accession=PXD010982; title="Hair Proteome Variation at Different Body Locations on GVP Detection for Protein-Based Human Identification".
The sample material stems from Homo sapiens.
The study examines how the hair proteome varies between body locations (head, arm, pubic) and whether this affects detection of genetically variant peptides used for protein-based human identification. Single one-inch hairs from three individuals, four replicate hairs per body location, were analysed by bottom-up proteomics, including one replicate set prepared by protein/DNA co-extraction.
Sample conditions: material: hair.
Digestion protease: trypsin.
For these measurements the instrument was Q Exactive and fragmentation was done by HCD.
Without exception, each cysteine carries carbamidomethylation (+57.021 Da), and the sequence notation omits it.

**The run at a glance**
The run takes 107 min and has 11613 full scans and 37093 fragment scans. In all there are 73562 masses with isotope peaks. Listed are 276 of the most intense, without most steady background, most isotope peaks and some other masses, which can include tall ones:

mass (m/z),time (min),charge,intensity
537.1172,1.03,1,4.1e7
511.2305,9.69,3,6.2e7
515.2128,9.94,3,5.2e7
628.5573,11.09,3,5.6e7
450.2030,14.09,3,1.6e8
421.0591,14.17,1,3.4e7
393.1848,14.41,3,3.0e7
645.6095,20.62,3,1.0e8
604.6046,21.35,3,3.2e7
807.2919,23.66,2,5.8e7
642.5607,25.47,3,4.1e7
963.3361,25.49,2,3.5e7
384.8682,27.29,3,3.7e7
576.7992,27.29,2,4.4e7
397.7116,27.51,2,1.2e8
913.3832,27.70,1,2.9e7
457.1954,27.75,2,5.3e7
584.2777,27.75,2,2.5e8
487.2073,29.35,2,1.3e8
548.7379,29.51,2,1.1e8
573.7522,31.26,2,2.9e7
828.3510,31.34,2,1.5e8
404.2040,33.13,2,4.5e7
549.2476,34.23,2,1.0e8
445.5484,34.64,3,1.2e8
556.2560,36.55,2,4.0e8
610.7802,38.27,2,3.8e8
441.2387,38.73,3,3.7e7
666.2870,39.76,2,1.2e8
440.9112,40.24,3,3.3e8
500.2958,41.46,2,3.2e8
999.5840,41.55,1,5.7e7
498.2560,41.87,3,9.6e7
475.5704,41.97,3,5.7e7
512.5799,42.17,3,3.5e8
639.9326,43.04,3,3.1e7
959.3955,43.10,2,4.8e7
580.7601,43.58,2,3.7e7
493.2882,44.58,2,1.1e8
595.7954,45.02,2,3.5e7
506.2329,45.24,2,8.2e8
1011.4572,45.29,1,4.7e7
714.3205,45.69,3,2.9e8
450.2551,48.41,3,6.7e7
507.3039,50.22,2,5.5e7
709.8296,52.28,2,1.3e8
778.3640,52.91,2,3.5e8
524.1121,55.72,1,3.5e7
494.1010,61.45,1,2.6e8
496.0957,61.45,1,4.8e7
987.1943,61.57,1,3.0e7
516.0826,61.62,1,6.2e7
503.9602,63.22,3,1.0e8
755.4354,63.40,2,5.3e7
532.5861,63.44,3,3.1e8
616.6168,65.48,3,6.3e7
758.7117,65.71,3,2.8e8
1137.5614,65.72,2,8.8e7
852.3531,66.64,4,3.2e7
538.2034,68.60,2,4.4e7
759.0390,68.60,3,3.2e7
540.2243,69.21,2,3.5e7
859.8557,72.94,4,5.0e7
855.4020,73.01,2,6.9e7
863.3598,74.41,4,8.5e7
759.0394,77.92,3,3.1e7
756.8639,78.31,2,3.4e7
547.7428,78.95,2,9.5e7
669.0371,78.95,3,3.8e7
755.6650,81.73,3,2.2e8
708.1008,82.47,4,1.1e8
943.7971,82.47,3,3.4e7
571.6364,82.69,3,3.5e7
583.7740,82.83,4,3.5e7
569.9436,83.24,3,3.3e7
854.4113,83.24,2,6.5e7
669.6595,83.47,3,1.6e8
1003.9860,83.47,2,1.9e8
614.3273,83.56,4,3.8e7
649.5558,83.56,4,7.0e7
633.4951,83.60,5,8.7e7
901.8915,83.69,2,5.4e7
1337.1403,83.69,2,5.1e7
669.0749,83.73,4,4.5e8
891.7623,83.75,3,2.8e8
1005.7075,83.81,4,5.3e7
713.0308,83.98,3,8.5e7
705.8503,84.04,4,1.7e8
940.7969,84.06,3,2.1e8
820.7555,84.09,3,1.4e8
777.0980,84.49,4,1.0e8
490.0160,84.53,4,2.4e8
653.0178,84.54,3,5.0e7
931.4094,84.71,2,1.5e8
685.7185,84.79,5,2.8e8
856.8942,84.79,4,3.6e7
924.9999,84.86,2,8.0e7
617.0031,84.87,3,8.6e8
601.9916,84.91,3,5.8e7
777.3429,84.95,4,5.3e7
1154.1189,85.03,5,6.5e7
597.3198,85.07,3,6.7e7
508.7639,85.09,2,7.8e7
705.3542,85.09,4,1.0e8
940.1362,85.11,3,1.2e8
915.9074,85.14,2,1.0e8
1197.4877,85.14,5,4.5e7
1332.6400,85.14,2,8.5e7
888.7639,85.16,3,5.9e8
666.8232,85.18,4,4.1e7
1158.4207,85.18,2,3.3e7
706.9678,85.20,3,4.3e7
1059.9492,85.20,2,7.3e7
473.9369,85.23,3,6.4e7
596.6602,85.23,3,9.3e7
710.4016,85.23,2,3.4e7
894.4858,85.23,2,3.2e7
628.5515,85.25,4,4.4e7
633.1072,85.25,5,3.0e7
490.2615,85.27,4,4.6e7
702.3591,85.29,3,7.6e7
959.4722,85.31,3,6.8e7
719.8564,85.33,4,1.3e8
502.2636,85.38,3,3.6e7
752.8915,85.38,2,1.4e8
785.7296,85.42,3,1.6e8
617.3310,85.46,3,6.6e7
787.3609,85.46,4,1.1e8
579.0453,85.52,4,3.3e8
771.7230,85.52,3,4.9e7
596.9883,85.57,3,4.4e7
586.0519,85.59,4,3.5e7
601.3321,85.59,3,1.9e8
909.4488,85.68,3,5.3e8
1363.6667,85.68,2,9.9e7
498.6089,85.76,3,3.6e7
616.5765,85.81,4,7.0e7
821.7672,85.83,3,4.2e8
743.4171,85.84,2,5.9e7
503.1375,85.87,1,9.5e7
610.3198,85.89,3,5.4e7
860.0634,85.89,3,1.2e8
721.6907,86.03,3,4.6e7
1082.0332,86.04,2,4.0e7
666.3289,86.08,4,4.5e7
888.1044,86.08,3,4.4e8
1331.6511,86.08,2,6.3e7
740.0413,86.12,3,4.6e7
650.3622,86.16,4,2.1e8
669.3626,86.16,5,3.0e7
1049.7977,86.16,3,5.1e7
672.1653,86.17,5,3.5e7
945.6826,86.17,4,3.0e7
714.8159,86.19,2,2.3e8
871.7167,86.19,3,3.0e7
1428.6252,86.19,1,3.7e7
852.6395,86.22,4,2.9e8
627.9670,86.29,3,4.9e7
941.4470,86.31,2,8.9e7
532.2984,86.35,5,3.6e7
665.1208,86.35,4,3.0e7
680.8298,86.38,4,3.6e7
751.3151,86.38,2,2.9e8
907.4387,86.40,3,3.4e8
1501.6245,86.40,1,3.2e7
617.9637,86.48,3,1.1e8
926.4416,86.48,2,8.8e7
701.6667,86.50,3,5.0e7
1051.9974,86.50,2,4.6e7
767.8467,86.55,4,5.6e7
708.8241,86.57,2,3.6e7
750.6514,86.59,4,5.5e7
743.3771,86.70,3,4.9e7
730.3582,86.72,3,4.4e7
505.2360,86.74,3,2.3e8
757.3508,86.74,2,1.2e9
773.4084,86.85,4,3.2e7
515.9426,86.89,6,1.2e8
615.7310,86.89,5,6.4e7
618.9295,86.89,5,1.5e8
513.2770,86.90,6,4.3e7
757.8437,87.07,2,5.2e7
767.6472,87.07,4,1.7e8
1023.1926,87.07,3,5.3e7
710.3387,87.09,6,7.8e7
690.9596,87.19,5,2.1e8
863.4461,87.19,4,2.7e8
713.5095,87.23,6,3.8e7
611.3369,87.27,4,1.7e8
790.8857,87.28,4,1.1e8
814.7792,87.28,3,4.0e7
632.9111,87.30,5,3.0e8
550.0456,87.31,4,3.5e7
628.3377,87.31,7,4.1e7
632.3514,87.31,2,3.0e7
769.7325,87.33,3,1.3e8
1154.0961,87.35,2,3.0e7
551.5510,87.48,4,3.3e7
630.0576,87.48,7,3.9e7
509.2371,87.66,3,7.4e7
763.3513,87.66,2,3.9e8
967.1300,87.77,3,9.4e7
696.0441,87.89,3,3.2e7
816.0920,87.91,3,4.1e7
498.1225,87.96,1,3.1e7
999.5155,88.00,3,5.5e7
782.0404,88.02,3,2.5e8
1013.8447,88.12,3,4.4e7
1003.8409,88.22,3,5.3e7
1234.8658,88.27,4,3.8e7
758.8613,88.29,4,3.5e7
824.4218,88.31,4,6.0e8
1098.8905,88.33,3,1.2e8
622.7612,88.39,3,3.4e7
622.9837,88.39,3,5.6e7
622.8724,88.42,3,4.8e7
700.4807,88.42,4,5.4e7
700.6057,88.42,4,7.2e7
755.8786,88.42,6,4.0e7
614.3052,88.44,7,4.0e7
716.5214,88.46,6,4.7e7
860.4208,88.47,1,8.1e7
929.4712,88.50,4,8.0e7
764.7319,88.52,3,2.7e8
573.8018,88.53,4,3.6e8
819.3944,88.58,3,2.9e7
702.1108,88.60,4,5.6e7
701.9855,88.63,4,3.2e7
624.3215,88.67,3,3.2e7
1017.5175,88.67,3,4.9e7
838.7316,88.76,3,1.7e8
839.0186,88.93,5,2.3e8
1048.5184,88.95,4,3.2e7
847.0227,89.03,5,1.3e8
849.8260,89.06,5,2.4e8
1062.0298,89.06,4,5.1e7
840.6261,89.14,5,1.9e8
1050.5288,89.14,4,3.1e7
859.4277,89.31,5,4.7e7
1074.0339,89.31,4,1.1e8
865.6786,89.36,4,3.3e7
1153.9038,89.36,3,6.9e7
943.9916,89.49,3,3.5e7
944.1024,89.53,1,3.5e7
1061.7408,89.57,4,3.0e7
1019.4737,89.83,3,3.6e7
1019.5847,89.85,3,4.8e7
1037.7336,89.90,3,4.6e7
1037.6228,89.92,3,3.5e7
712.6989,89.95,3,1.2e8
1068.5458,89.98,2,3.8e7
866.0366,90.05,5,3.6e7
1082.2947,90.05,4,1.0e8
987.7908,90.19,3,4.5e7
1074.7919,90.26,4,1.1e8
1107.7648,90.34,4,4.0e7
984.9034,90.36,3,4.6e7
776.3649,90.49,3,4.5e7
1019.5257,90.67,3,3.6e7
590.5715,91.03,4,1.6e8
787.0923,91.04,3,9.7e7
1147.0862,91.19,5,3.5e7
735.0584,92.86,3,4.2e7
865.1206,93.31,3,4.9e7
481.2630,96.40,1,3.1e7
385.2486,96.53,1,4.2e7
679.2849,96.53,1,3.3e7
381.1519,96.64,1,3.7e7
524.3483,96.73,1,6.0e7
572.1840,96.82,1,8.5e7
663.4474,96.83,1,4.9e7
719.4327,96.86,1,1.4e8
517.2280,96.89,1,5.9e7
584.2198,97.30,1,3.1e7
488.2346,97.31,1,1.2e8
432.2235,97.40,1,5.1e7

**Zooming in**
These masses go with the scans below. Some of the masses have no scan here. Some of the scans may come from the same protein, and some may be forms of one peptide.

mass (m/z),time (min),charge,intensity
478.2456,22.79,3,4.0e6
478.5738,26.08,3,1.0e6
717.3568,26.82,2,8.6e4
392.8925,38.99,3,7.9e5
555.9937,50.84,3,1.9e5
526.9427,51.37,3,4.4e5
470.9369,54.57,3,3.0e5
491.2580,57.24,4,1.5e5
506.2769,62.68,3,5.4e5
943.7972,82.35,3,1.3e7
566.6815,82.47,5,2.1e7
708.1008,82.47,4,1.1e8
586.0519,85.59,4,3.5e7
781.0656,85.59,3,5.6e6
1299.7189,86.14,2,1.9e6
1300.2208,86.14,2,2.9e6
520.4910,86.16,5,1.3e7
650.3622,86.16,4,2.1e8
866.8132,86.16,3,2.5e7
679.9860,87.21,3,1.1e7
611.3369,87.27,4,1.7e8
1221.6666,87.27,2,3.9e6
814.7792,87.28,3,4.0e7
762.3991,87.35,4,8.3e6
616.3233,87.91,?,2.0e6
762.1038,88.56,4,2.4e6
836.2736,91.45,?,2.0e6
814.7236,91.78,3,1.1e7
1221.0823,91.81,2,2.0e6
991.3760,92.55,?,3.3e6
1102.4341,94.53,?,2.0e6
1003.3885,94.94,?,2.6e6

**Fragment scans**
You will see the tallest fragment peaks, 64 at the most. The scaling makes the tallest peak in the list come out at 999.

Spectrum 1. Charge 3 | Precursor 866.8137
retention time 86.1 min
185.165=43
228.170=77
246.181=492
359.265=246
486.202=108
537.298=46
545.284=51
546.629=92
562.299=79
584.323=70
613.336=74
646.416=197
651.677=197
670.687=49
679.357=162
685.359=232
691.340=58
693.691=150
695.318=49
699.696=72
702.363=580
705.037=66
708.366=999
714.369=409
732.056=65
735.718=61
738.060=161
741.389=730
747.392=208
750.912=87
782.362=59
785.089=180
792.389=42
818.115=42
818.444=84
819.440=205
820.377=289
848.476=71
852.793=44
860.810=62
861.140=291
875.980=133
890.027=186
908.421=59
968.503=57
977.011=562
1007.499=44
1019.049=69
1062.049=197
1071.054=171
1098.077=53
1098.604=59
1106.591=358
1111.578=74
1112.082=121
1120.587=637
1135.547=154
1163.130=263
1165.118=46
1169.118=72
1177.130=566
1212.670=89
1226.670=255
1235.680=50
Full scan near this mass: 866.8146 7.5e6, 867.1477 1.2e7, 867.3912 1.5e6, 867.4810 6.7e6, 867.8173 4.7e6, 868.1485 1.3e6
Top candidate: RLYEEEIRVLQAHISDTSVIVK [0.99]
Assigned peaks:
mz,ion
228.170,y(2)-H2O
246.181,y(2)
359.265,y(3)
545.284,b(8)²⁺
562.299,b(4)
646.416,y(6)
691.340,b(5)
750.912,b(12)²⁺
792.389,a(6)
819.440,b(13)²⁺
820.377,b(6)
848.476,y(8)
860.810,parent-H2O³⁺
861.140,parent-NH3³⁺
875.980,b(14)²⁺
890.027,y(16)²⁺
968.503,b(16)-NH3²⁺
977.011,b(16)²⁺
1062.049,b(18)-H2O²⁺
1071.054,b(18)²⁺
1098.604,y(10)
1111.578,b(19)-H2O²⁺
1112.082,b(19)-NH3²⁺
1120.587,b(19)²⁺
1165.118,y(20)²⁺
1177.130,b(20)²⁺
1212.670,y(21)-H2O²⁺
1226.670,b(21)²⁺

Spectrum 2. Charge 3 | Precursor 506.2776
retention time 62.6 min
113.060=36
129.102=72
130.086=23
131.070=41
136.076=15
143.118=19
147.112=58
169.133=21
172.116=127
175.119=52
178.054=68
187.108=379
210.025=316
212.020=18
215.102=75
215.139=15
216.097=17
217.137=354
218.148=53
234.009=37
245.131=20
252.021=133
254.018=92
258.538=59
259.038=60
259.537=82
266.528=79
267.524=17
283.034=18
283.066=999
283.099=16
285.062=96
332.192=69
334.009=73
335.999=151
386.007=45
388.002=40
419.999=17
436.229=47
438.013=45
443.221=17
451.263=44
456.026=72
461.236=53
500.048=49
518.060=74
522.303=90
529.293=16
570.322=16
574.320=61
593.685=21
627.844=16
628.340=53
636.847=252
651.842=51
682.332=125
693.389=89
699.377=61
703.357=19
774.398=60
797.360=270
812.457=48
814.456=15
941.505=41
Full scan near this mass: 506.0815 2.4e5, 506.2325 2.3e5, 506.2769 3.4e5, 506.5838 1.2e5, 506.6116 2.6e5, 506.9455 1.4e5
Top candidate: MIQRLTAEIENAK [0.99]
Assigned peaks:
mz,ion
129.102,y(1)-H2O
130.086,y(1)-NH3
147.112,y(1)
217.137,a(2)
218.148,y(2)
245.131,b(2)
332.192,y(3)
443.221,y(4)-H2O
461.236,y(4)
529.293,b(4)
574.320,y(5)
627.844,y(11)-H2O²⁺
628.340,y(11)-NH3²⁺
636.847,y(11)²⁺
693.389,y(12)²⁺
703.357,y(6)
774.398,y(7)
814.456,b(7)

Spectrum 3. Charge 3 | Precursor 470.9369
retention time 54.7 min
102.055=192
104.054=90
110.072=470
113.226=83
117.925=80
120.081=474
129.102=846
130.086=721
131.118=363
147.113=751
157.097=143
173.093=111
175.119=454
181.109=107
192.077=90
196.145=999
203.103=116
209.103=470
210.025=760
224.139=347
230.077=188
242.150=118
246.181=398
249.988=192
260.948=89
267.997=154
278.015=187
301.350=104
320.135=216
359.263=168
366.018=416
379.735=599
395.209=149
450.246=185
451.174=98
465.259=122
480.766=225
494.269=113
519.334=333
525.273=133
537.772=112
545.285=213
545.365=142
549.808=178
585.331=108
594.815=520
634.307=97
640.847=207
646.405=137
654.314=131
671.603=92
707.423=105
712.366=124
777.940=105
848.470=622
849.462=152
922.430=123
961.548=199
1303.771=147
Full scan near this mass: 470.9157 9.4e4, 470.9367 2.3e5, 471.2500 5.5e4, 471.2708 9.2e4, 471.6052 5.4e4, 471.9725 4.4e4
Against scan 1, the neutral mass is about 1187.63 Da lighter. Recurring here: that scan's y(2), y(3), y(6) and y(8).
Top candidate: LQAHISDTSVIVK [0.99]
Assigned peaks:
mz,ion
110.072,H immonium
129.102,y(1)-H2O
130.086,y(1)-NH3
147.113,y(1)
224.139,b(2)-H2O
242.150,b(2)
246.181,y(2)
359.263,y(3)
450.246,b(4)
465.259,parent-NH3³⁺
545.365,y(5)
549.808,y(10)²⁺
585.331,y(11)²⁺
640.847,y(12)-NH3²⁺
646.405,y(6)
848.470,y(8)
961.548,y(9)

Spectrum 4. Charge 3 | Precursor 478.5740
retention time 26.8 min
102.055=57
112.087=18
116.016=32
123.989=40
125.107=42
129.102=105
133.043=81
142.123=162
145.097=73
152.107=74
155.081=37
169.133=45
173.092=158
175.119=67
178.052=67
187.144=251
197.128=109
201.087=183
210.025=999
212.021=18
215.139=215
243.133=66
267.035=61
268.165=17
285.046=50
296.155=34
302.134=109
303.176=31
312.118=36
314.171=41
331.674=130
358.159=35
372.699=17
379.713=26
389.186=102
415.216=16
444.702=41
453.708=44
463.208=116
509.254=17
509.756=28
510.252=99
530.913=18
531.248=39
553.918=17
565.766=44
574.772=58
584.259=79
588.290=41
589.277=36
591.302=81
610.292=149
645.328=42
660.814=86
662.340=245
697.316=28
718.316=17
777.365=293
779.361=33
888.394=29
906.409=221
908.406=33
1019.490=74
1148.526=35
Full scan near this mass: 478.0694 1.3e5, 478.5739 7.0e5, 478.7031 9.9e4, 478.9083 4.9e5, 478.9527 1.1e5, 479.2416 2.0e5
Top candidate: LTAEIEN(deam)AKCQR [0.99]
Assigned peaks:
mz,ion
102.055,E immonium
112.087,R-NH3 immonium
133.043,C(cam) immonium
145.097,int TA-CO
155.081,int TA-H2O
173.092,int TA
175.119,y(1)
187.144,a(2)
197.128,b(2)-H2O
201.087,int AE
215.139,b(2)
243.133,int EI
268.165,b(3)-H2O
296.155,y(4)²⁺
302.134,int TAE
303.176,y(2)
314.171,int AEI
331.674,y(5)²⁺
358.159,int IEN(deam)
389.186,y(6)²⁺
415.216,b(4)
444.702,y(7)-H2O²⁺
453.708,y(7)²⁺
463.208,y(3)
510.252,y(8)²⁺
565.766,y(9)-H2O²⁺
574.772,y(9)²⁺
591.302,y(4)
610.292,y(10)²⁺
660.814,y(11)²⁺
662.340,y(5)
777.365,y(6)
888.394,y(7)-H2O
906.409,y(7)
1019.490,y(8)
1148.526,y(9)

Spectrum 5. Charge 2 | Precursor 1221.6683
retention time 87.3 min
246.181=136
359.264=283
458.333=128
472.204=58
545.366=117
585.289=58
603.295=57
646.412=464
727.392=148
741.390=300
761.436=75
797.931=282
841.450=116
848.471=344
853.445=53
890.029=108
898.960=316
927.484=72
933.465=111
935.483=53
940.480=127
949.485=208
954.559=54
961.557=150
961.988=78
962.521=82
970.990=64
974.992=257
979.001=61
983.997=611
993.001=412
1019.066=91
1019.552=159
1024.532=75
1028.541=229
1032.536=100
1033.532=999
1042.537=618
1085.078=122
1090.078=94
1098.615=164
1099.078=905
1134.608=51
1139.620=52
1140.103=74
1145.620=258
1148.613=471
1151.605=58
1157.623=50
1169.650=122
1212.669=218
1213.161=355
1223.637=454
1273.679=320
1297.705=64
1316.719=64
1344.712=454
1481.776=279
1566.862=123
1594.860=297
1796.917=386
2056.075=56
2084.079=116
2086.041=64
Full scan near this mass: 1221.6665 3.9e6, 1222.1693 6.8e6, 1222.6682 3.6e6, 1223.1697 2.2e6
Relative to scan 1, this peptide measures about 156.10 Da lighter. Recurring here: that scan's y(2), y(3), y(6), y(8), y(10) and y(16)²⁺. Moved by the same mass, divided by the ion's charge: scan 1's b(13)²⁺ to 741.390 (b(12)²⁺ here), b(14)²⁺ to 797.931 (b(13)²⁺ here), b(16)²⁺ to 898.960 (b(15)²⁺ here), b(18)²⁺ to 993.001 (b(17)²⁺ here), b(19)²⁺ to 1042.537 (b(18)²⁺ here).
Top candidate: LYEEEIRVLQAHISDTSVIVK [0.99]
Assigned peaks:
mz,ion
246.181,y(2)
359.264,y(3)
458.333,y(4)
545.366,y(5)
646.412,y(6)
741.390,b(12)²⁺
761.436,y(7)
797.931,b(13)²⁺
841.450,b(14)²⁺
848.471,y(8)
890.029,y(16)²⁺
898.960,b(15)²⁺
933.465,b(7)
940.480,b(16)-H2O²⁺
949.485,b(16)²⁺
961.557,y(9)
983.997,b(17)-H2O²⁺
993.001,b(17)²⁺
1019.066,y(18)²⁺
1032.536,b(8)
1033.532,b(18)-H2O²⁺
1042.537,b(18)²⁺
1090.078,b(19)-H2O²⁺
1098.615,y(10)
1099.078,b(19)²⁺
1140.103,b(20)-NH3²⁺
1145.620,b(9)
1148.613,b(20)²⁺
1169.650,y(11)
1212.669,parent-H2O²⁺
1213.161,parent-NH3²⁺
1273.679,b(10)
1297.705,y(12)
1316.719,a(11)
1344.712,b(11)
1481.776,b(12)
1566.862,a(13)
1594.860,b(13)
1796.917,b(15)
2056.075,a(18)
2084.079,b(18)

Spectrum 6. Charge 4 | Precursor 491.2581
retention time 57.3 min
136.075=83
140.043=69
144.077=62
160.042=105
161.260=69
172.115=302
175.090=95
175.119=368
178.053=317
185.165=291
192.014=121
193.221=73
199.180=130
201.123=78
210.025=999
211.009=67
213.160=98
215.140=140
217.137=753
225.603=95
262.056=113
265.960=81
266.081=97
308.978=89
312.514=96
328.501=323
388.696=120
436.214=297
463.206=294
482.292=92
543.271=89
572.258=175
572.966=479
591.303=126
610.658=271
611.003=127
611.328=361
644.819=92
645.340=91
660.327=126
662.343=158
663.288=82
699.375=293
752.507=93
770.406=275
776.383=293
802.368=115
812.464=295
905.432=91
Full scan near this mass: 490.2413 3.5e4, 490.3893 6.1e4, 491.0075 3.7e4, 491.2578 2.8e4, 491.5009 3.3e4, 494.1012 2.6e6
Top candidate: MIQRLTAEIENAKCQR selected as M+1 [0.99]
Assigned peaks:
mz,ion
175.119,y(1)
217.137,a(2)
388.696,y(6)²⁺
463.206,y(3)
572.966,y(14)³⁺
591.303,y(4)
610.658,y(15)³⁺
660.327,y(11)²⁺
662.343,y(5)
776.383,y(6)
905.432,y(7)

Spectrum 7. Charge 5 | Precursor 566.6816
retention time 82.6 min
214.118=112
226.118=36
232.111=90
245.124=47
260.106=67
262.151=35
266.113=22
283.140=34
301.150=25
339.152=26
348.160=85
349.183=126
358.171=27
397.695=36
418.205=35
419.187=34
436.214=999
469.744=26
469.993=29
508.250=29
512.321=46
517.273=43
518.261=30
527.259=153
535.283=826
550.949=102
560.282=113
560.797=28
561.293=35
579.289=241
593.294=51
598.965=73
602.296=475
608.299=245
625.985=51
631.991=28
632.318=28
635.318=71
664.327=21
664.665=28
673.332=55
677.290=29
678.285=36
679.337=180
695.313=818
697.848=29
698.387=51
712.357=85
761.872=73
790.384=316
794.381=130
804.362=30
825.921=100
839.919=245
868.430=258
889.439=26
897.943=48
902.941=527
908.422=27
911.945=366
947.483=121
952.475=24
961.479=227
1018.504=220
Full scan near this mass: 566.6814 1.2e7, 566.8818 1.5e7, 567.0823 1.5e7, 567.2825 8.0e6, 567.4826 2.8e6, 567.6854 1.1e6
Top candidate: RLLEGEEHRLCEGVGSVNVCVSSSR [0.99]
Assigned peaks:
mz,ion
214.118,int VN
232.111,int VC-CO
245.124,y(2)-NH3
260.106,int VC
262.151,y(2)
283.140,int SVN-H2O
301.150,int SVN
339.152,y(6)-H2O²⁺
348.160,y(6)²⁺
349.183,y(3)
358.171,int GSVN
397.695,y(7)²⁺
418.205,y(4)-H2O
419.187,y(4)-NH3
436.214,y(4)
508.250,b(12)³⁺
512.321,b(4)
517.273,y(5)-H2O
518.261,y(5)-NH3
527.259,b(13)³⁺
535.283,y(5)
560.282,b(14)³⁺
560.797,b(9)²⁺
579.289,b(15)³⁺
608.299,b(16)³⁺
678.285,y(6)-NH3
679.337,b(18)³⁺
695.313,y(6)
698.387,b(6)
712.357,b(19)³⁺
761.872,b(12)²⁺
790.384,b(13)²⁺
794.381,y(7)
839.919,b(14)²⁺
868.430,b(15)²⁺
902.941,b(16)-H2O²⁺
908.422,y(8)
911.945,b(16)²⁺
952.475,b(17)-H2O²⁺
961.479,b(17)²⁺
1018.504,b(18)²⁺

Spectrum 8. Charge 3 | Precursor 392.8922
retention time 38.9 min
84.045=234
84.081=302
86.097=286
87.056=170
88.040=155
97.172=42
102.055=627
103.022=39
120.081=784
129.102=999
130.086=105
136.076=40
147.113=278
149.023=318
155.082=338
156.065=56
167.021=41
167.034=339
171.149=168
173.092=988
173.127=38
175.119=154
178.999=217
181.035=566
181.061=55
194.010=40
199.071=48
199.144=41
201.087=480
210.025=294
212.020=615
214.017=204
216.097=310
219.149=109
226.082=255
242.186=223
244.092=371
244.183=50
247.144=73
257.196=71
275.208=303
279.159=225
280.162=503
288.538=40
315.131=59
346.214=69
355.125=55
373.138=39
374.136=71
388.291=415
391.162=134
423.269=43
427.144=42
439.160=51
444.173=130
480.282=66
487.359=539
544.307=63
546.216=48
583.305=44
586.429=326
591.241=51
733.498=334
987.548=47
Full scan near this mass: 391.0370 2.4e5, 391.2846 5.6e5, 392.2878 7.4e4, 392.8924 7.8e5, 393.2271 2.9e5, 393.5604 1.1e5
Top candidate: AENEFVVLKK [0.99]
Assigned peaks:
mz,ion
84.045,E-H2O immonium
84.081,K-NH3 immonium
86.097,L/I immonium
87.056,N immonium
102.055,E immonium
120.081,F immonium
129.102,y(1)-H2O
130.086,y(1)-NH3
147.113,y(1)
173.092,a(2)
201.087,b(2)
244.183,y(4)²⁺
257.196,y(2)-H2O
275.208,y(2)
315.131,b(3)
346.214,int FVV
355.125,int ENE-H2O
373.138,int ENE
388.291,y(3)
391.162,int NEF
427.144,b(4)-NH3
444.173,b(4)
480.282,y(8)-NH3²⁺
487.359,y(4)
544.307,y(9)-H2O²⁺
586.429,y(5)
591.241,b(5)
733.498,y(6)

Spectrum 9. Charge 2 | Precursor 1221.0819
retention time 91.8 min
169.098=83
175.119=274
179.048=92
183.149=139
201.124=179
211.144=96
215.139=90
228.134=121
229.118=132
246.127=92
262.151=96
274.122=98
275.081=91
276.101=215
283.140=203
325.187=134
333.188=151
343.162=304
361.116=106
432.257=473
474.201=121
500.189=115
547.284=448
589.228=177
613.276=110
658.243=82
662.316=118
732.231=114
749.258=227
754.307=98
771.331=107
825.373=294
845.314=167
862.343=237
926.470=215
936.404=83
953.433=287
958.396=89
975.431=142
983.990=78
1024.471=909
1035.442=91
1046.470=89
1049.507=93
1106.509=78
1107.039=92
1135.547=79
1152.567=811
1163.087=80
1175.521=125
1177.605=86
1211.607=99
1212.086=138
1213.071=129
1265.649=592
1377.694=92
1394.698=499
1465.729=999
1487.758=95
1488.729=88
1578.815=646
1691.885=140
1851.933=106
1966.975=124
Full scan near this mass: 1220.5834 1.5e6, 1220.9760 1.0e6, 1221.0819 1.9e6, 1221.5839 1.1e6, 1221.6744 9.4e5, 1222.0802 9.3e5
Top candidate: DLNMDCIIAEIKAQYDDVASR selected as M+1 [0.99]
Assigned peaks:
mz,ion
175.119,y(1)
201.124,a(2)
228.134,int LN
229.118,b(2)
246.127,int CI-CO
262.151,y(2)
274.122,int CI
333.188,y(3)
343.162,b(3)
361.116,int NMD
432.257,y(4)
474.201,b(4)
547.284,y(5)
589.228,b(5)
662.316,y(6)
732.231,b(6)-NH3
749.258,b(6)
825.373,y(7)
845.314,b(7)-NH3
862.343,b(7)
926.470,y(16)²⁺
936.404,y(8)-NH3
953.433,y(8)
958.396,b(8)-NH3
975.431,b(8)
983.990,y(17)²⁺
1024.471,y(9)
1046.470,b(9)
1049.507,y(18)²⁺
1106.509,y(19)²⁺
1135.547,y(10)-NH3
1152.567,y(10)
1175.521,b(10)
1265.649,y(11)
1394.698,y(12)
1465.729,y(13)
1578.815,y(14)
1691.885,y(15)
1851.933,y(16)
1966.975,y(17)

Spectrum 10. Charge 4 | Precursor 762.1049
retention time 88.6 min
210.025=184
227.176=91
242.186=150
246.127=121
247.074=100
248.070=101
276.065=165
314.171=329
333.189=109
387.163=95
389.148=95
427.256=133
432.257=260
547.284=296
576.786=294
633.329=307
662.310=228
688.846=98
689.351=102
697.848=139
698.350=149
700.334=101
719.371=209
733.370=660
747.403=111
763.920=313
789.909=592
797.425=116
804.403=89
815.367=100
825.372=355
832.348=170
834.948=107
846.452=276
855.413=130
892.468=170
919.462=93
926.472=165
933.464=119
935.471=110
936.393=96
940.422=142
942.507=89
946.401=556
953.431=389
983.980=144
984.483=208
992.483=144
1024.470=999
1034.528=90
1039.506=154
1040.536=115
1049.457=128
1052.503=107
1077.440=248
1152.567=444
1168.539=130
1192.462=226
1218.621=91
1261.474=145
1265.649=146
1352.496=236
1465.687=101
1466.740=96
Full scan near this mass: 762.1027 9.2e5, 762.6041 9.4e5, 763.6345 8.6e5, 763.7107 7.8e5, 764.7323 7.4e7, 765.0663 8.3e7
Top candidate: MDNSRDLNMDCIIAEIKAQYDDVASR selected as M+2 [0.99]
Assigned peaks:
mz,ion
227.176,int II
242.186,int IK
247.074,b(2)
248.070,int DC-CO
276.065,int DC
314.171,int IAE
333.189,y(3)
389.148,int DCI
427.256,int IIAE
432.257,y(4)
547.284,y(5)
576.786,y(10)²⁺
633.329,y(11)²⁺
662.310,y(6)
688.846,y(12)-H2O²⁺
689.351,y(12)-H2O²⁺ 13C
697.848,y(12)²⁺
698.350,y(12)²⁺ 13C
733.370,y(13)²⁺
789.909,y(14)²⁺
825.372,y(7)
846.452,y(15)²⁺
926.472,y(16)²⁺
946.401,b(8)
953.431,y(8)
983.980,y(17)²⁺
984.483,y(17)²⁺ 13C
1024.470,y(9)
1077.440,b(9)
1152.567,y(10)
1192.462,b(10)
1265.649,y(11)
1352.496,b(11)

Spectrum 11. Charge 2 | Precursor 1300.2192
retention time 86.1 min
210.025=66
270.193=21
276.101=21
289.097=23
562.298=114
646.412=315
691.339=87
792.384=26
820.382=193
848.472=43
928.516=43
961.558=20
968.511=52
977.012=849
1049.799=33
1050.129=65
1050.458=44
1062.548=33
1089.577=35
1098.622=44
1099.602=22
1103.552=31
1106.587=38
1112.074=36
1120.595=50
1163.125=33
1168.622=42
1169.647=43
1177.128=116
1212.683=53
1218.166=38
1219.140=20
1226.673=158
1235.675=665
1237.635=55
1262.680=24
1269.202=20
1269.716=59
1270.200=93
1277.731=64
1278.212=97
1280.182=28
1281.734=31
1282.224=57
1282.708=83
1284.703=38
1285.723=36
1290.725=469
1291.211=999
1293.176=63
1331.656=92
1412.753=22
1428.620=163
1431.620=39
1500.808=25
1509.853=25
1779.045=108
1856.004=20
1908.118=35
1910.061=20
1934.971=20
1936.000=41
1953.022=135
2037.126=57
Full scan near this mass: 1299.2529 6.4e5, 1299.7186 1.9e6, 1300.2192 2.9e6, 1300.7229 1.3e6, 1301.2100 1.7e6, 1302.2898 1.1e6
Top candidate: RLYEEEIRVLQAHISDTSVIVK selected as M+1 [0.99]
Assigned peaks:
mz,ion
270.193,b(2)
562.298,b(4)
646.412,y(6)
691.339,b(5)
792.384,a(6)
820.382,b(6)
848.472,y(8)
961.558,y(9)
968.511,b(16)-NH3²⁺
977.012,b(16)²⁺
1062.548,b(18)-NH3²⁺
1089.577,b(8)
1098.622,y(10)
1112.074,b(19)-NH3²⁺
1120.595,b(19)²⁺
1168.622,b(20)-NH3²⁺
1169.647,y(11)
1177.128,b(20)²⁺
1218.166,b(21)-NH3²⁺
1226.673,b(21)²⁺
1284.703,b(10)-NH3
1290.725,parent-H2O²⁺
1291.211,parent-NH3²⁺
1412.753,b(11)-NH3
1500.808,b(12)
1509.853,y(14)
1779.045,y(16)
1908.118,y(17)
1936.000,b(16)-NH3
1953.022,b(16)
2037.126,y(18)

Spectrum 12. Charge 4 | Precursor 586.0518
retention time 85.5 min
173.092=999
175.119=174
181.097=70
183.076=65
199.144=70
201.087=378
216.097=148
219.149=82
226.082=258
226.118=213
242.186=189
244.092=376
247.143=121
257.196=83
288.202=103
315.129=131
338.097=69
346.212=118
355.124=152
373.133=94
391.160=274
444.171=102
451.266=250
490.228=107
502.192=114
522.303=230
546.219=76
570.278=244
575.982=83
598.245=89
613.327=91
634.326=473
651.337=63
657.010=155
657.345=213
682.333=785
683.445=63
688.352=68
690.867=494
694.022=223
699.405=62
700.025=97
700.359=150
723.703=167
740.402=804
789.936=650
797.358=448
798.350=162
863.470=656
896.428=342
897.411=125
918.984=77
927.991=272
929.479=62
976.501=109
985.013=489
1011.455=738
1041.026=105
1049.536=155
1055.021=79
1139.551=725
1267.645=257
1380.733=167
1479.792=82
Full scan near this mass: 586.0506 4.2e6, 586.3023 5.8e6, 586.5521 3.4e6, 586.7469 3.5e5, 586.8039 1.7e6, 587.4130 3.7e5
Top candidate: ATAENEFVVLKKDVDCAYLR [0.99]
Assigned peaks:
mz,ion
173.092,b(2)
175.119,y(1)
183.076,int AE-H2O
199.144,int VV
201.087,int AE
216.097,int EN-CO
219.149,int FV-CO
226.082,int EN-H2O
226.118,b(3)-H2O
242.186,int LK
244.092,int EN
247.143,int FV
257.196,int KK
288.202,y(2)
315.129,int AEN
346.212,int FVV
355.124,int ENE-H2O
373.133,int ENE
391.160,int NEF
444.171,int AENE
451.266,y(3)
490.228,int NEFV
522.303,y(4)
570.278,y(9)²⁺
575.982,y(14)³⁺
598.245,b(6)-H2O
634.326,y(10)²⁺
657.010,y(16)³⁺
657.345,y(16)³⁺ 13C
682.333,y(5)
690.867,y(11)²⁺
700.025,y(17)³⁺
700.359,y(17)³⁺ 13C
723.703,y(18)³⁺
740.402,y(12)²⁺
789.936,y(13)²⁺
797.358,y(6)
863.470,y(14)²⁺
896.428,y(7)
918.984,y(15)-H2O²⁺
927.991,y(15)²⁺
976.501,y(16)-NH3²⁺
985.013,y(16)²⁺
1011.455,y(8)
1041.026,y(17)-NH3²⁺
1049.536,y(17)²⁺
1139.551,y(9)
1267.645,y(10)
1380.733,y(11)
1479.792,y(12)

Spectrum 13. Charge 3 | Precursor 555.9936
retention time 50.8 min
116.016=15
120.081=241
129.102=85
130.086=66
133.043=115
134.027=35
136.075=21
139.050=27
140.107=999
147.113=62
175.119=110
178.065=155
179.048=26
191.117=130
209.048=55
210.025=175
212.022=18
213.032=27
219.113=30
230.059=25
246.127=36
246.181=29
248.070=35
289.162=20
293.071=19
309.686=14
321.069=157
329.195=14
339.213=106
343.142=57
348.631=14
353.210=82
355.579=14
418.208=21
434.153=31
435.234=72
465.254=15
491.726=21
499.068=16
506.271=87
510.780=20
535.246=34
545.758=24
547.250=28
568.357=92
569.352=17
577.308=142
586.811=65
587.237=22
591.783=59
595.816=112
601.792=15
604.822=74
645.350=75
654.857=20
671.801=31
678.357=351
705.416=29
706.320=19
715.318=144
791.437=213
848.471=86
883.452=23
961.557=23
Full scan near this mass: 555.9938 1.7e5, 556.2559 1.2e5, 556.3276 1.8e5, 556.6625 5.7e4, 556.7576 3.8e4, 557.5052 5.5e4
Relative to scan 3, this peptide measures about 255.17 Da heavier. Shared peaks include scan 3's y(1), y(2), y(8) and y(9). Moved by the same mass: scan 3's b(4) to 705.416 (b(6) here).
Top candidate: RVLQAHISDTSVIVK [0.99]
Assigned peaks:
mz,ion
120.081,b(2)-NH3²⁺
129.102,y(1)-H2O
130.086,y(1)-NH3
147.113,y(1)
246.181,y(2)
353.210,b(6)²⁺
510.780,b(9)²⁺
568.357,b(5)
595.816,b(11)-H2O²⁺
604.822,b(11)²⁺
645.350,b(12)-H2O²⁺
705.416,b(6)
848.471,y(8)
961.557,y(9)

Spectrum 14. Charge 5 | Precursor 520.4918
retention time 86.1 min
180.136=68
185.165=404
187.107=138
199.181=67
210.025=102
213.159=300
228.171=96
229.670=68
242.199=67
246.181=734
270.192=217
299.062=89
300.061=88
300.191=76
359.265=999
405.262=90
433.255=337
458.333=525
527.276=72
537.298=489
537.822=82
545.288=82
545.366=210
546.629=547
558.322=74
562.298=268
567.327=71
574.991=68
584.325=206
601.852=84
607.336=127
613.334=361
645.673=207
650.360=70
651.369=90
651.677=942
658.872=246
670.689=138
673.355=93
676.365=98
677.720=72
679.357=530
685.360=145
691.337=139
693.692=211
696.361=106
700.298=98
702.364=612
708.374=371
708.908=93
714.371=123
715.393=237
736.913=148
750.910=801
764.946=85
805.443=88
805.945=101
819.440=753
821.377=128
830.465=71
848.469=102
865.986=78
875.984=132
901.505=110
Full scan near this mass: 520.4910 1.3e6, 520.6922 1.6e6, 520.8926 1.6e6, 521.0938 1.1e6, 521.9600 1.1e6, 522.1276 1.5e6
Same neutral mass as scan 1, in a different charge state and at about the same time. Shared peaks include scan 1's b(5), b(8)²⁺, b(12)²⁺, b(13)²⁺, b(14)²⁺, y(2), y(3) and y(8).
Top candidate: RLYEEEIRVLQAHISDTSVIVK [0.99]
Assigned peaks:
mz,ion
180.136,y(3)²⁺
185.165,int VL-CO
187.107,int SV
213.159,int VL
228.171,y(2)-H2O
229.670,y(4)²⁺
242.199,a(2)
246.181,y(2)
270.192,b(2)
300.191,int SVI
359.265,y(3)
405.262,a(3)
433.255,b(3)
458.333,y(4)
545.288,b(8)²⁺
545.366,y(5)
546.629,b(13)³⁺
562.298,b(4)
584.325,b(14)³⁺
613.334,b(15)³⁺
650.360,parent⁴⁺
651.369,b(10)²⁺
651.677,b(16)³⁺
685.360,b(17)³⁺
691.337,b(5)
714.371,b(18)³⁺
715.393,b(11)²⁺
750.910,b(12)²⁺
819.440,b(13)²⁺
830.465,y(8)-H2O
848.469,y(8)
875.984,b(14)²⁺

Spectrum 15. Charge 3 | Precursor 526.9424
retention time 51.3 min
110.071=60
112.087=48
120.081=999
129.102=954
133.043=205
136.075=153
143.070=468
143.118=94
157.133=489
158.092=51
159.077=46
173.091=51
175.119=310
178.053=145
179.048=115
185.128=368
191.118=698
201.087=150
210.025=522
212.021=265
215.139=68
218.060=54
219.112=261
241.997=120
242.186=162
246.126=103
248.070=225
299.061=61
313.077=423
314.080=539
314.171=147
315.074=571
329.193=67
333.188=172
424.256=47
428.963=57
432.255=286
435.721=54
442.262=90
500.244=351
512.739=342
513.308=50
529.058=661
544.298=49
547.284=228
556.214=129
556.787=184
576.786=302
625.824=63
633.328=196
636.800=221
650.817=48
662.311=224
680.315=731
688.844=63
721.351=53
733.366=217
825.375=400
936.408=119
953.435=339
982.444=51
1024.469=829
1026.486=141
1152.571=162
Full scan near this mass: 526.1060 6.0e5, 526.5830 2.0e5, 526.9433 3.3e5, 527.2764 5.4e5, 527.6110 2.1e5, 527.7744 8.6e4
Top candidate: IAEIKAQYDDVASR [0.99]
Assigned peaks:
mz,ion
112.087,R-NH3 immonium
136.075,Y immonium
157.133,a(2)
158.092,y(1)-NH3
175.119,y(1)
185.128,b(2)
314.171,b(3)
333.188,y(3)
432.255,y(4)
512.739,y(9)²⁺
547.284,y(5)
576.786,y(10)²⁺
633.328,y(11)²⁺
662.311,y(6)
688.844,y(12)-H2O²⁺
733.366,y(13)²⁺
825.375,y(7)
936.408,y(8)-NH3
953.435,y(8)
1024.469,y(9)
1152.571,y(10)

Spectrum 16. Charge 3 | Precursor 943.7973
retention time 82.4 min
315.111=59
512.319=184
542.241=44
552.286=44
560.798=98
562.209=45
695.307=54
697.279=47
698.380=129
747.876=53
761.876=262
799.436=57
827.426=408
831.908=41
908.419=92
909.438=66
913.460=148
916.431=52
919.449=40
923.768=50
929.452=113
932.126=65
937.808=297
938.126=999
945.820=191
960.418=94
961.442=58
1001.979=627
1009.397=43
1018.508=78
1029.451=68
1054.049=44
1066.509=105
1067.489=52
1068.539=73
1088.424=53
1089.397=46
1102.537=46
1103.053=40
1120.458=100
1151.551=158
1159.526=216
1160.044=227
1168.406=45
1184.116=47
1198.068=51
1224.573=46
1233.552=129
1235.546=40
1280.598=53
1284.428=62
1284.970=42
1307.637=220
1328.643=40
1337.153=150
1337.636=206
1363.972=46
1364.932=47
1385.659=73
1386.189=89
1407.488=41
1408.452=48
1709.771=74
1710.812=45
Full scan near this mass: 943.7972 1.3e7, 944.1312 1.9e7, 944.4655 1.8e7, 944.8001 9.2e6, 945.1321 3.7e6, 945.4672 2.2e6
Same neutral mass as scan 7, in a different charge state and at about the same time. Shared peaks include scan 7's b(4), b(6), b(9)²⁺, b(12)²⁺, b(18)²⁺, y(6) and y(8).
Top candidate: RLLEGEEHRLCEGVGSVNVCVSSSR [0.90]
Assigned peaks:
mz,ion
512.319,b(4)
552.286,b(9)-NH3²⁺
560.798,b(9)²⁺
695.307,y(6)
698.380,b(6)
761.876,b(12)²⁺
799.436,a(7)
827.426,b(7)
908.419,y(8)
937.808,parent-H2O³⁺
938.126,parent-NH3³⁺
1001.979,y(18)²⁺
1018.508,b(18)²⁺
1066.509,y(19)²⁺
1151.551,y(11)
1159.526,y(21)²⁺
1280.598,y(23)²⁺
1307.637,y(13)
1328.643,y(24)-NH3²⁺
1337.153,y(24)²⁺
1709.771,y(16)

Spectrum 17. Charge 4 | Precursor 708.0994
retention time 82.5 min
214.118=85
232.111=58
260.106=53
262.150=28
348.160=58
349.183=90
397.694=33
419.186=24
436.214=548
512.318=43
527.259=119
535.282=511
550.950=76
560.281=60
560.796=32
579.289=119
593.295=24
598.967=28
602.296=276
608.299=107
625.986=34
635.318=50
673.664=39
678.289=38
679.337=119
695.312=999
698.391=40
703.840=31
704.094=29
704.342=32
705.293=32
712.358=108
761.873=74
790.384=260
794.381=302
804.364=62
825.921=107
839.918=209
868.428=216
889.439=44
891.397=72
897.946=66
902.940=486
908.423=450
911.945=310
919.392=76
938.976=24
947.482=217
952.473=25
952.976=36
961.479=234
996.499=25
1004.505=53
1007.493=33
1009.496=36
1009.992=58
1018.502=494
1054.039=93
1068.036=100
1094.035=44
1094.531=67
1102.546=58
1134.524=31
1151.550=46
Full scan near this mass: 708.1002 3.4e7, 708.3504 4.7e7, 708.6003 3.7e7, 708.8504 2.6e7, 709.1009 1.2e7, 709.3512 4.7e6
Same neutral mass as scan 16, in a different charge state and at about the same time. Recurring here: scan 16's b(4), b(9)²⁺, b(12)²⁺, b(18)²⁺, y(6), y(8) and y(11).
Top candidate: RLLEGEEHRLCEGVGSVNVCVSSSR [0.99]
Assigned peaks:
mz,ion
214.118,int VN
232.111,int VC-CO
260.106,int VC
262.150,y(2)
348.160,y(6)²⁺
349.183,y(3)
397.694,y(7)²⁺
419.186,y(4)-NH3
436.214,y(4)
512.318,b(4)
527.259,b(13)³⁺
535.282,y(5)
560.281,b(14)³⁺
560.796,b(9)²⁺
579.289,b(15)³⁺
608.299,b(16)³⁺
678.289,y(6)-NH3
679.337,b(18)³⁺
695.312,y(6)
703.840,parent-NH3⁴⁺
704.094,parent-NH3⁴⁺ 13C
704.342,parent-NH3⁴⁺ 13C2
712.358,b(19)³⁺
761.873,b(12)²⁺
790.384,b(13)²⁺
794.381,y(7)
839.918,b(14)²⁺
868.428,b(15)²⁺
891.397,y(8)-NH3
902.940,b(16)-H2O²⁺
908.423,y(8)
911.945,b(16)²⁺
952.473,b(17)-H2O²⁺
952.976,b(17)-H2O²⁺ 13C
961.479,b(17)²⁺
1007.493,y(9)
1009.496,b(18)-H2O²⁺
1009.992,b(18)-NH3²⁺
1018.502,b(18)²⁺
1068.036,b(19)²⁺
1094.531,y(10)
1134.524,y(11)-NH3
1151.550,y(11)

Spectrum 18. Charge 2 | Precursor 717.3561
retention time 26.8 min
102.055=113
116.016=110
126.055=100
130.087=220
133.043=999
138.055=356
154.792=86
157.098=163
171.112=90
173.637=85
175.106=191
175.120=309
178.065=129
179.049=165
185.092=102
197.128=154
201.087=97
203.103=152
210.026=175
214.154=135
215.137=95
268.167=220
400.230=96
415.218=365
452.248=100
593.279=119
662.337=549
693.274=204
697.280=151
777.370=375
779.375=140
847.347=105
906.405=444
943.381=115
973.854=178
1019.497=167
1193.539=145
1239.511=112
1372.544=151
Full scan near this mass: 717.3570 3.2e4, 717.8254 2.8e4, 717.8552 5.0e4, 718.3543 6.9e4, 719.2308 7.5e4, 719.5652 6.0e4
Same neutral mass as scan 4, at another charge and at about the same time. Shared peaks include that scan's b(2), b(4), y(1), y(5), y(6), y(7) and y(8).
Top candidate: LTAEIEN(deam)AKCQR [0.98]
Assigned peaks:
mz,ion
102.055,E immonium
133.043,C(cam) immonium
175.120,y(1)
197.128,b(2)-H2O
215.137,b(2)
268.167,b(3)-H2O
415.218,b(4)
662.337,y(5)
777.370,y(6)
906.405,y(7)
1019.497,y(8)

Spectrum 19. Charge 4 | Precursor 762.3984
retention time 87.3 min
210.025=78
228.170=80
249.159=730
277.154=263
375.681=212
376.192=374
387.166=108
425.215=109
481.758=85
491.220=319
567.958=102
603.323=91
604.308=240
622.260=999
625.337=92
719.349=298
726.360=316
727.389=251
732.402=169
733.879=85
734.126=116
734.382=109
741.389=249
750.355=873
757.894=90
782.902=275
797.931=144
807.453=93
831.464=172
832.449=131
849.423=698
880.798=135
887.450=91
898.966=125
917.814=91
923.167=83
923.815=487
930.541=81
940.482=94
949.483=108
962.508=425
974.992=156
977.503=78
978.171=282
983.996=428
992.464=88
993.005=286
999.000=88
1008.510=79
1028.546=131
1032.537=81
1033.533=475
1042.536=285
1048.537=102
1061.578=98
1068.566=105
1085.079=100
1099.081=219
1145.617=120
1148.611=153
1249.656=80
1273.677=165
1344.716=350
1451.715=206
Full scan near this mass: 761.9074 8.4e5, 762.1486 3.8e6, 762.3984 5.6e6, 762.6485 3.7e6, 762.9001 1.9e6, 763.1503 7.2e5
Top candidate: LYEEEIRVLQAHISDTSVIVKMDNSR selected as M+1 [0.99]
Assigned peaks:
mz,ion
228.170,int VK
249.159,a(2)
277.154,b(2)
375.681,y(6)²⁺
376.192,y(3)
425.215,y(7)²⁺
481.758,y(8)²⁺
491.220,y(4)
567.958,y(15)³⁺
622.260,y(5)
625.337,y(11)²⁺
726.360,y(13)²⁺
733.879,y(25)⁴⁺
734.126,y(25)⁴⁺ 13C
734.382,y(25)⁴⁺ 13C2
741.389,b(12)²⁺
750.355,y(6)
757.894,parent-NH3⁴⁺
782.902,y(14)²⁺
797.931,b(13)²⁺
832.449,b(14)-H2O²⁺
849.423,y(7)
880.798,y(23)³⁺
898.966,b(15)²⁺
923.815,y(24)³⁺
940.482,b(16)-H2O²⁺
949.483,b(16)²⁺
962.508,y(8)
978.171,y(25)³⁺
983.996,b(17)-H2O²⁺
993.005,b(17)²⁺
999.000,y(18)-NH3²⁺
1032.537,b(8)
1033.533,b(18)-H2O²⁺
1042.536,b(18)²⁺
1048.537,y(19)-NH3²⁺
1061.578,y(9)
1099.081,b(19)²⁺
1145.617,b(9)
1148.611,y(10)
1249.656,y(11)
1273.677,b(10)
1344.716,b(11)
1451.715,y(13)

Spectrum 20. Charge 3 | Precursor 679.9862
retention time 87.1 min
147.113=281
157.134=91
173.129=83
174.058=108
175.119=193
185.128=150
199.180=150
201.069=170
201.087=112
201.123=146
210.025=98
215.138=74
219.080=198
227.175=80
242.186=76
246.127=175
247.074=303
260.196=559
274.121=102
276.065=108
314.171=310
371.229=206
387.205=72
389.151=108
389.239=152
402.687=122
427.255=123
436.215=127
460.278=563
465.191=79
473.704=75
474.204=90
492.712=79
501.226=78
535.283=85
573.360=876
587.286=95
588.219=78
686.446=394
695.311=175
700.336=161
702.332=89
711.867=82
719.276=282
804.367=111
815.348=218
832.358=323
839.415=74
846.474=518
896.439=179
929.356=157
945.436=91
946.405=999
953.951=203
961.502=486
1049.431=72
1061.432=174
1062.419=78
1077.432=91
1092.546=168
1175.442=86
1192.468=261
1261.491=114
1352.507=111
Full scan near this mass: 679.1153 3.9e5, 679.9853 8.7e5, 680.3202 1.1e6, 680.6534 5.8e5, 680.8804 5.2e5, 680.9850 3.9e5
Top candidate: MDNSRDLNMDCIIAEIK [0.99]
Assigned peaks:
mz,ion
147.113,y(1)
157.134,int IA-CO
185.128,int IA
199.180,int II-CO
201.087,int AE
219.080,a(2)
227.175,int II
242.186,y(2)-H2O
246.127,int CI-CO
247.074,b(2)
260.196,y(2)
274.121,int CI
276.065,int DC
314.171,int IAE
371.229,y(3)-H2O
387.205,int CII
389.151,int DCI
389.239,y(3)
427.255,int IIAE
460.278,y(4)
465.191,b(8)-NH3²⁺
473.704,b(8)²⁺
474.204,int DLNM
573.360,y(5)
588.219,b(10)-NH3²⁺
686.446,y(6)
719.276,b(6)
804.367,a(7)
832.358,b(7)
839.415,y(14)²⁺
846.474,y(7)
896.439,y(15)²⁺
945.436,y(16)-NH3²⁺
946.405,b(8)
953.951,y(16)²⁺
961.502,y(8)
1077.432,b(9)
1092.546,y(9)
1175.442,b(10)-NH3
1192.468,b(10)
1352.507,b(11)

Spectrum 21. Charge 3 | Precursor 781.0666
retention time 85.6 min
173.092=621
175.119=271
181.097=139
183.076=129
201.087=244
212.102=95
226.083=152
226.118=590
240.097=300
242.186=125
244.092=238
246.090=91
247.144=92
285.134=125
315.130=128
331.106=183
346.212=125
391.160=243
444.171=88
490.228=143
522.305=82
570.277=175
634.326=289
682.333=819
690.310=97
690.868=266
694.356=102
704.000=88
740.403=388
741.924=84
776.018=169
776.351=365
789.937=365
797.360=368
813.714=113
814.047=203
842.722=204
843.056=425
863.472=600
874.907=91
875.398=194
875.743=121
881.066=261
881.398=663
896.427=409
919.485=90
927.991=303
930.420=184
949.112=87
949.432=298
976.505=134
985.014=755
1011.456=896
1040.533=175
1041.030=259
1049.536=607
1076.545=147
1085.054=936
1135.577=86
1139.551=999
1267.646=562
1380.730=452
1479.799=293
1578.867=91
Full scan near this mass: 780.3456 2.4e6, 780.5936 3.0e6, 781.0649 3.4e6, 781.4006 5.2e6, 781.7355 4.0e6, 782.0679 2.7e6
Same neutral mass as scan 12, at another charge and at about the same time. Shared peaks include that scan's y(11)²⁺, y(12), y(12)²⁺, y(13)²⁺, y(14)²⁺, y(15)²⁺, y(16)²⁺ and y(17)²⁺.
Top candidate: ATAENEFVVLKKDVDCAYLR [0.99]
Assigned peaks:
mz,ion
173.092,b(2)
175.119,y(1)
183.076,int AE-H2O
201.087,int AE
226.083,int EN-H2O
226.118,b(3)-H2O
242.186,int LK
244.092,int EN
247.144,int FV
315.130,int AEN
346.212,int FVV
391.160,int NEF
444.171,int AENE
490.228,int NEFV
522.305,y(4)
570.277,y(9)²⁺
634.326,y(10)²⁺
682.333,y(5)
690.868,y(11)²⁺
740.403,y(12)²⁺
789.937,y(13)²⁺
797.360,y(6)
863.472,y(14)²⁺
896.427,y(7)
919.485,y(15)-NH3²⁺
927.991,y(15)²⁺
976.505,y(16)-NH3²⁺
985.014,y(16)²⁺
1011.456,y(8)
1040.533,y(17)-H2O²⁺
1041.030,y(17)-NH3²⁺
1049.536,y(17)²⁺
1076.545,y(18)-NH3²⁺
1085.054,y(18)²⁺
1135.577,y(19)²⁺
1139.551,y(9)
1267.646,y(10)
1380.730,y(11)
1479.799,y(12)
1578.867,y(13)

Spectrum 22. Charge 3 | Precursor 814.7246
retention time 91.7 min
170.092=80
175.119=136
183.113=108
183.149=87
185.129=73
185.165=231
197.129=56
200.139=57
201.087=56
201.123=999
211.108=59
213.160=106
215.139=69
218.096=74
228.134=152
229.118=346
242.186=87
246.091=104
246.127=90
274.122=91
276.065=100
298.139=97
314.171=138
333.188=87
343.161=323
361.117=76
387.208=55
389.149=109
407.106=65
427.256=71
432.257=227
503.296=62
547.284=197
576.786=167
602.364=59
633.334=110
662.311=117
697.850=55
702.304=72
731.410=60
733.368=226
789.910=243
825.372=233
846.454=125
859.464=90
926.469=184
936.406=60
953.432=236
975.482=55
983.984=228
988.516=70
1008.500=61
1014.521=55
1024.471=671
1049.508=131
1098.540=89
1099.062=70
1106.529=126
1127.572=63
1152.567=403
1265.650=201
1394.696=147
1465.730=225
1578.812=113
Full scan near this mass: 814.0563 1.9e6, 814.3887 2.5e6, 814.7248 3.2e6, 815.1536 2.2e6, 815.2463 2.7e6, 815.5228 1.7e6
Top candidate: DLNMDCIIAEIKAQYDDVASR selected as M+2 [0.99]
Assigned peaks:
mz,ion
175.119,y(1)
185.129,int IA
200.139,int KA
201.087,int AE
201.123,a(2)
211.108,b(2)-H2O
218.096,int NM-CO
228.134,int LN
229.118,b(2)
242.186,int IK
246.091,int NM
246.127,int CI-CO
274.122,int CI
276.065,int DC
314.171,int IAE
333.188,y(3)
343.161,b(3)
361.117,int NMD
387.208,int CII
389.149,int DCI
407.106,int MDC
427.256,int IIAE
432.257,y(4)
547.284,y(5)
576.786,y(10)²⁺
633.334,y(11)²⁺
662.311,y(6)
697.850,y(12)²⁺
733.368,y(13)²⁺
789.910,y(14)²⁺
825.372,y(7)
846.454,y(15)²⁺
926.469,y(16)²⁺
936.406,y(8)-NH3
953.432,y(8)
983.984,y(17)²⁺
1024.471,y(9)
1049.508,y(18)²⁺
1106.529,y(19)²⁺
1152.567,y(10)
1265.650,y(11)
1394.696,y(12)
1465.730,y(13)
1578.812,y(14)

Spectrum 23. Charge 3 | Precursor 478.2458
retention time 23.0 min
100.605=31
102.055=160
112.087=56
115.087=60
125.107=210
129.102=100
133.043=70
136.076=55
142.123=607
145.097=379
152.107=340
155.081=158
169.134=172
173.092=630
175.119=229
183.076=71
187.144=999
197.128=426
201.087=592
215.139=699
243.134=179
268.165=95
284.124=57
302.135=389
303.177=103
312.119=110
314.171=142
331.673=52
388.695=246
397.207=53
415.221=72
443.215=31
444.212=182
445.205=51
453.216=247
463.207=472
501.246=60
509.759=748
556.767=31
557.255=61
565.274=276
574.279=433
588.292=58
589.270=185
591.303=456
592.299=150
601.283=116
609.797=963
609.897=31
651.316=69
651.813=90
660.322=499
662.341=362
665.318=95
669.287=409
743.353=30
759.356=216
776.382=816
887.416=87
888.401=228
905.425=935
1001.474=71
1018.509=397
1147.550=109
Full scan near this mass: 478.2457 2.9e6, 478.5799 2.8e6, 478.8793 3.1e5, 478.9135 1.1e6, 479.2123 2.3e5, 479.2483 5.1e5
Relative to scan 18, this peptide measures about 0.98 Da lighter. Recurring here: scan 18's b(2), b(4), y(1) and y(5). Moved by the same mass: that scan's y(6) to 776.382, y(7) to 905.425, y(8) to 1018.509.
Top candidate: LTAEIENAKCQR [0.99]
Assigned peaks:
mz,ion
102.055,E immonium
112.087,R-NH3 immonium
133.043,C(cam) immonium
145.097,int TA-CO
155.081,int TA-H2O
173.092,int TA
175.119,y(1)
183.076,int AE-H2O
187.144,a(2)
197.128,b(2)-H2O
201.087,int AE
215.139,b(2)
243.134,int EI
268.165,b(3)-H2O
284.124,int TAE-H2O
302.135,int TAE
303.177,y(2)
314.171,int AEI
331.673,y(5)²⁺
388.695,y(6)²⁺
397.207,b(4)-H2O
415.221,b(4)
443.215,int AEIE
444.212,y(7)-H2O²⁺
453.216,y(7)²⁺
463.207,y(3)
501.246,y(8)-NH3²⁺
509.759,y(8)²⁺
565.274,y(9)-H2O²⁺
574.279,y(9)²⁺
591.303,y(4)
601.283,y(10)-NH3²⁺
609.797,y(10)²⁺
651.316,y(11)-H2O²⁺
651.813,y(11)-NH3²⁺
660.322,y(11)²⁺
662.341,y(5)
759.356,y(6)-NH3
776.382,y(6)
887.416,y(7)-H2O
888.401,y(7)-NH3
905.425,y(7)
1001.474,y(8)-NH3
1018.509,y(8)
1147.550,y(9)

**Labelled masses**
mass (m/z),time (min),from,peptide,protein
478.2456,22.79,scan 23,LTAEIENAKCQR,KRT85 (or a close relative)
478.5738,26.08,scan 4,LTAEIEN(deam)AKCQR,KRT85 (or a close relative)
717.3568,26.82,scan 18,LTAEIEN(deam)AKCQR,KRT85 (or a close relative)
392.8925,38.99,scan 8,AENEFVVLKK,KRT85 (or a close relative)
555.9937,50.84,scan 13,RVLQAHISDTSVIVK,KRT85 (or a close relative)
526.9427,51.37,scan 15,IAEIKAQYDDVASR,KRT85 (or a close relative)
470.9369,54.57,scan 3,LQAHISDTSVIVK,KRT85 (or a close relative)
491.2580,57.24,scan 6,MIQRLTAEIENAKCQR selected as M+1,KRT85 (or a close relative)
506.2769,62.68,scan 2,MIQRLTAEIENAK,KRT85 (or a close relative)
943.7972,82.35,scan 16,RLLEGEEHRLCEGVGSVNVCVSSSR,KRT85 (or a close relative)
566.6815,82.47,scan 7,RLLEGEEHRLCEGVGSVNVCVSSSR,KRT85 (or a close relative)
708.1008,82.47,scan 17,RLLEGEEHRLCEGVGSVNVCVSSSR,KRT85 (or a close relative)
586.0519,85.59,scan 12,ATAENEFVVLKKDVDCAYLR,KRT85 (or a close relative)
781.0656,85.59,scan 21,ATAENEFVVLKKDVDCAYLR,KRT85 (or a close relative)
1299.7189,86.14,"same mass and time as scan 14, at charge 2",RLYEEEIRVLQAHISDTSVIVK,KRT85 (or a close relative)
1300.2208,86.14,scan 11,RLYEEEIRVLQAHISDTSVIVK selected as M+1,KRT85 (or a close relative)
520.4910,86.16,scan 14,RLYEEEIRVLQAHISDTSVIVK,KRT85 (or a close relative)
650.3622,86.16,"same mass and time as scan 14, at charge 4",RLYEEEIRVLQAHISDTSVIVK,KRT85 (or a close relative)
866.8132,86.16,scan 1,RLYEEEIRVLQAHISDTSVIVK,KRT85 (or a close relative)
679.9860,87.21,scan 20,MDNSRDLNMDCIIAEIK,KRT85 (or a close relative)
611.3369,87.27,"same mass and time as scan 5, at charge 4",LYEEEIRVLQAHISDTSVIVK,KRT85 (or a close relative)
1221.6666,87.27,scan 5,LYEEEIRVLQAHISDTSVIVK,KRT85 (or a close relative)
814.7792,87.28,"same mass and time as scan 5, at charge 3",LYEEEIRVLQAHISDTSVIVK,KRT85 (or a close relative)
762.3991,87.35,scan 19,LYEEEIRVLQAHISDTSVIVKMDNSR selected as M+1,KRT85 (or a close relative)
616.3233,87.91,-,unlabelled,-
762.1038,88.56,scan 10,MDNSRDLNMDCIIAEIKAQYDDVASR selected as M+2,KRT85 (or a close relative)
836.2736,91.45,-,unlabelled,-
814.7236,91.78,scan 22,DLNMDCIIAEIKAQYDDVASR selected as M+2,KRT85 (or a close relative)
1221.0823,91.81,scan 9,DLNMDCIIAEIKAQYDDVASR selected as M+1,KRT85 (or a close relative)
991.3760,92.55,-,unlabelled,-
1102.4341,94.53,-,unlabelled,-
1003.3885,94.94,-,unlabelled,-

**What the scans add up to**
- Scans 1, 2, 3, 4, 5, 6, 7, 8, 9, 10, 11, 12, 13, 14, 15, 16, 17, 18, 19, 20, 21, 22 and 23: 15 peptides of Keratin, type II cuticular Hb5 (KRT85, P78386). These scans cover residues 219-238, 258-305, 345-360 and 425-449 of its 507 residues. 1 of the peptides could also come from a close relative.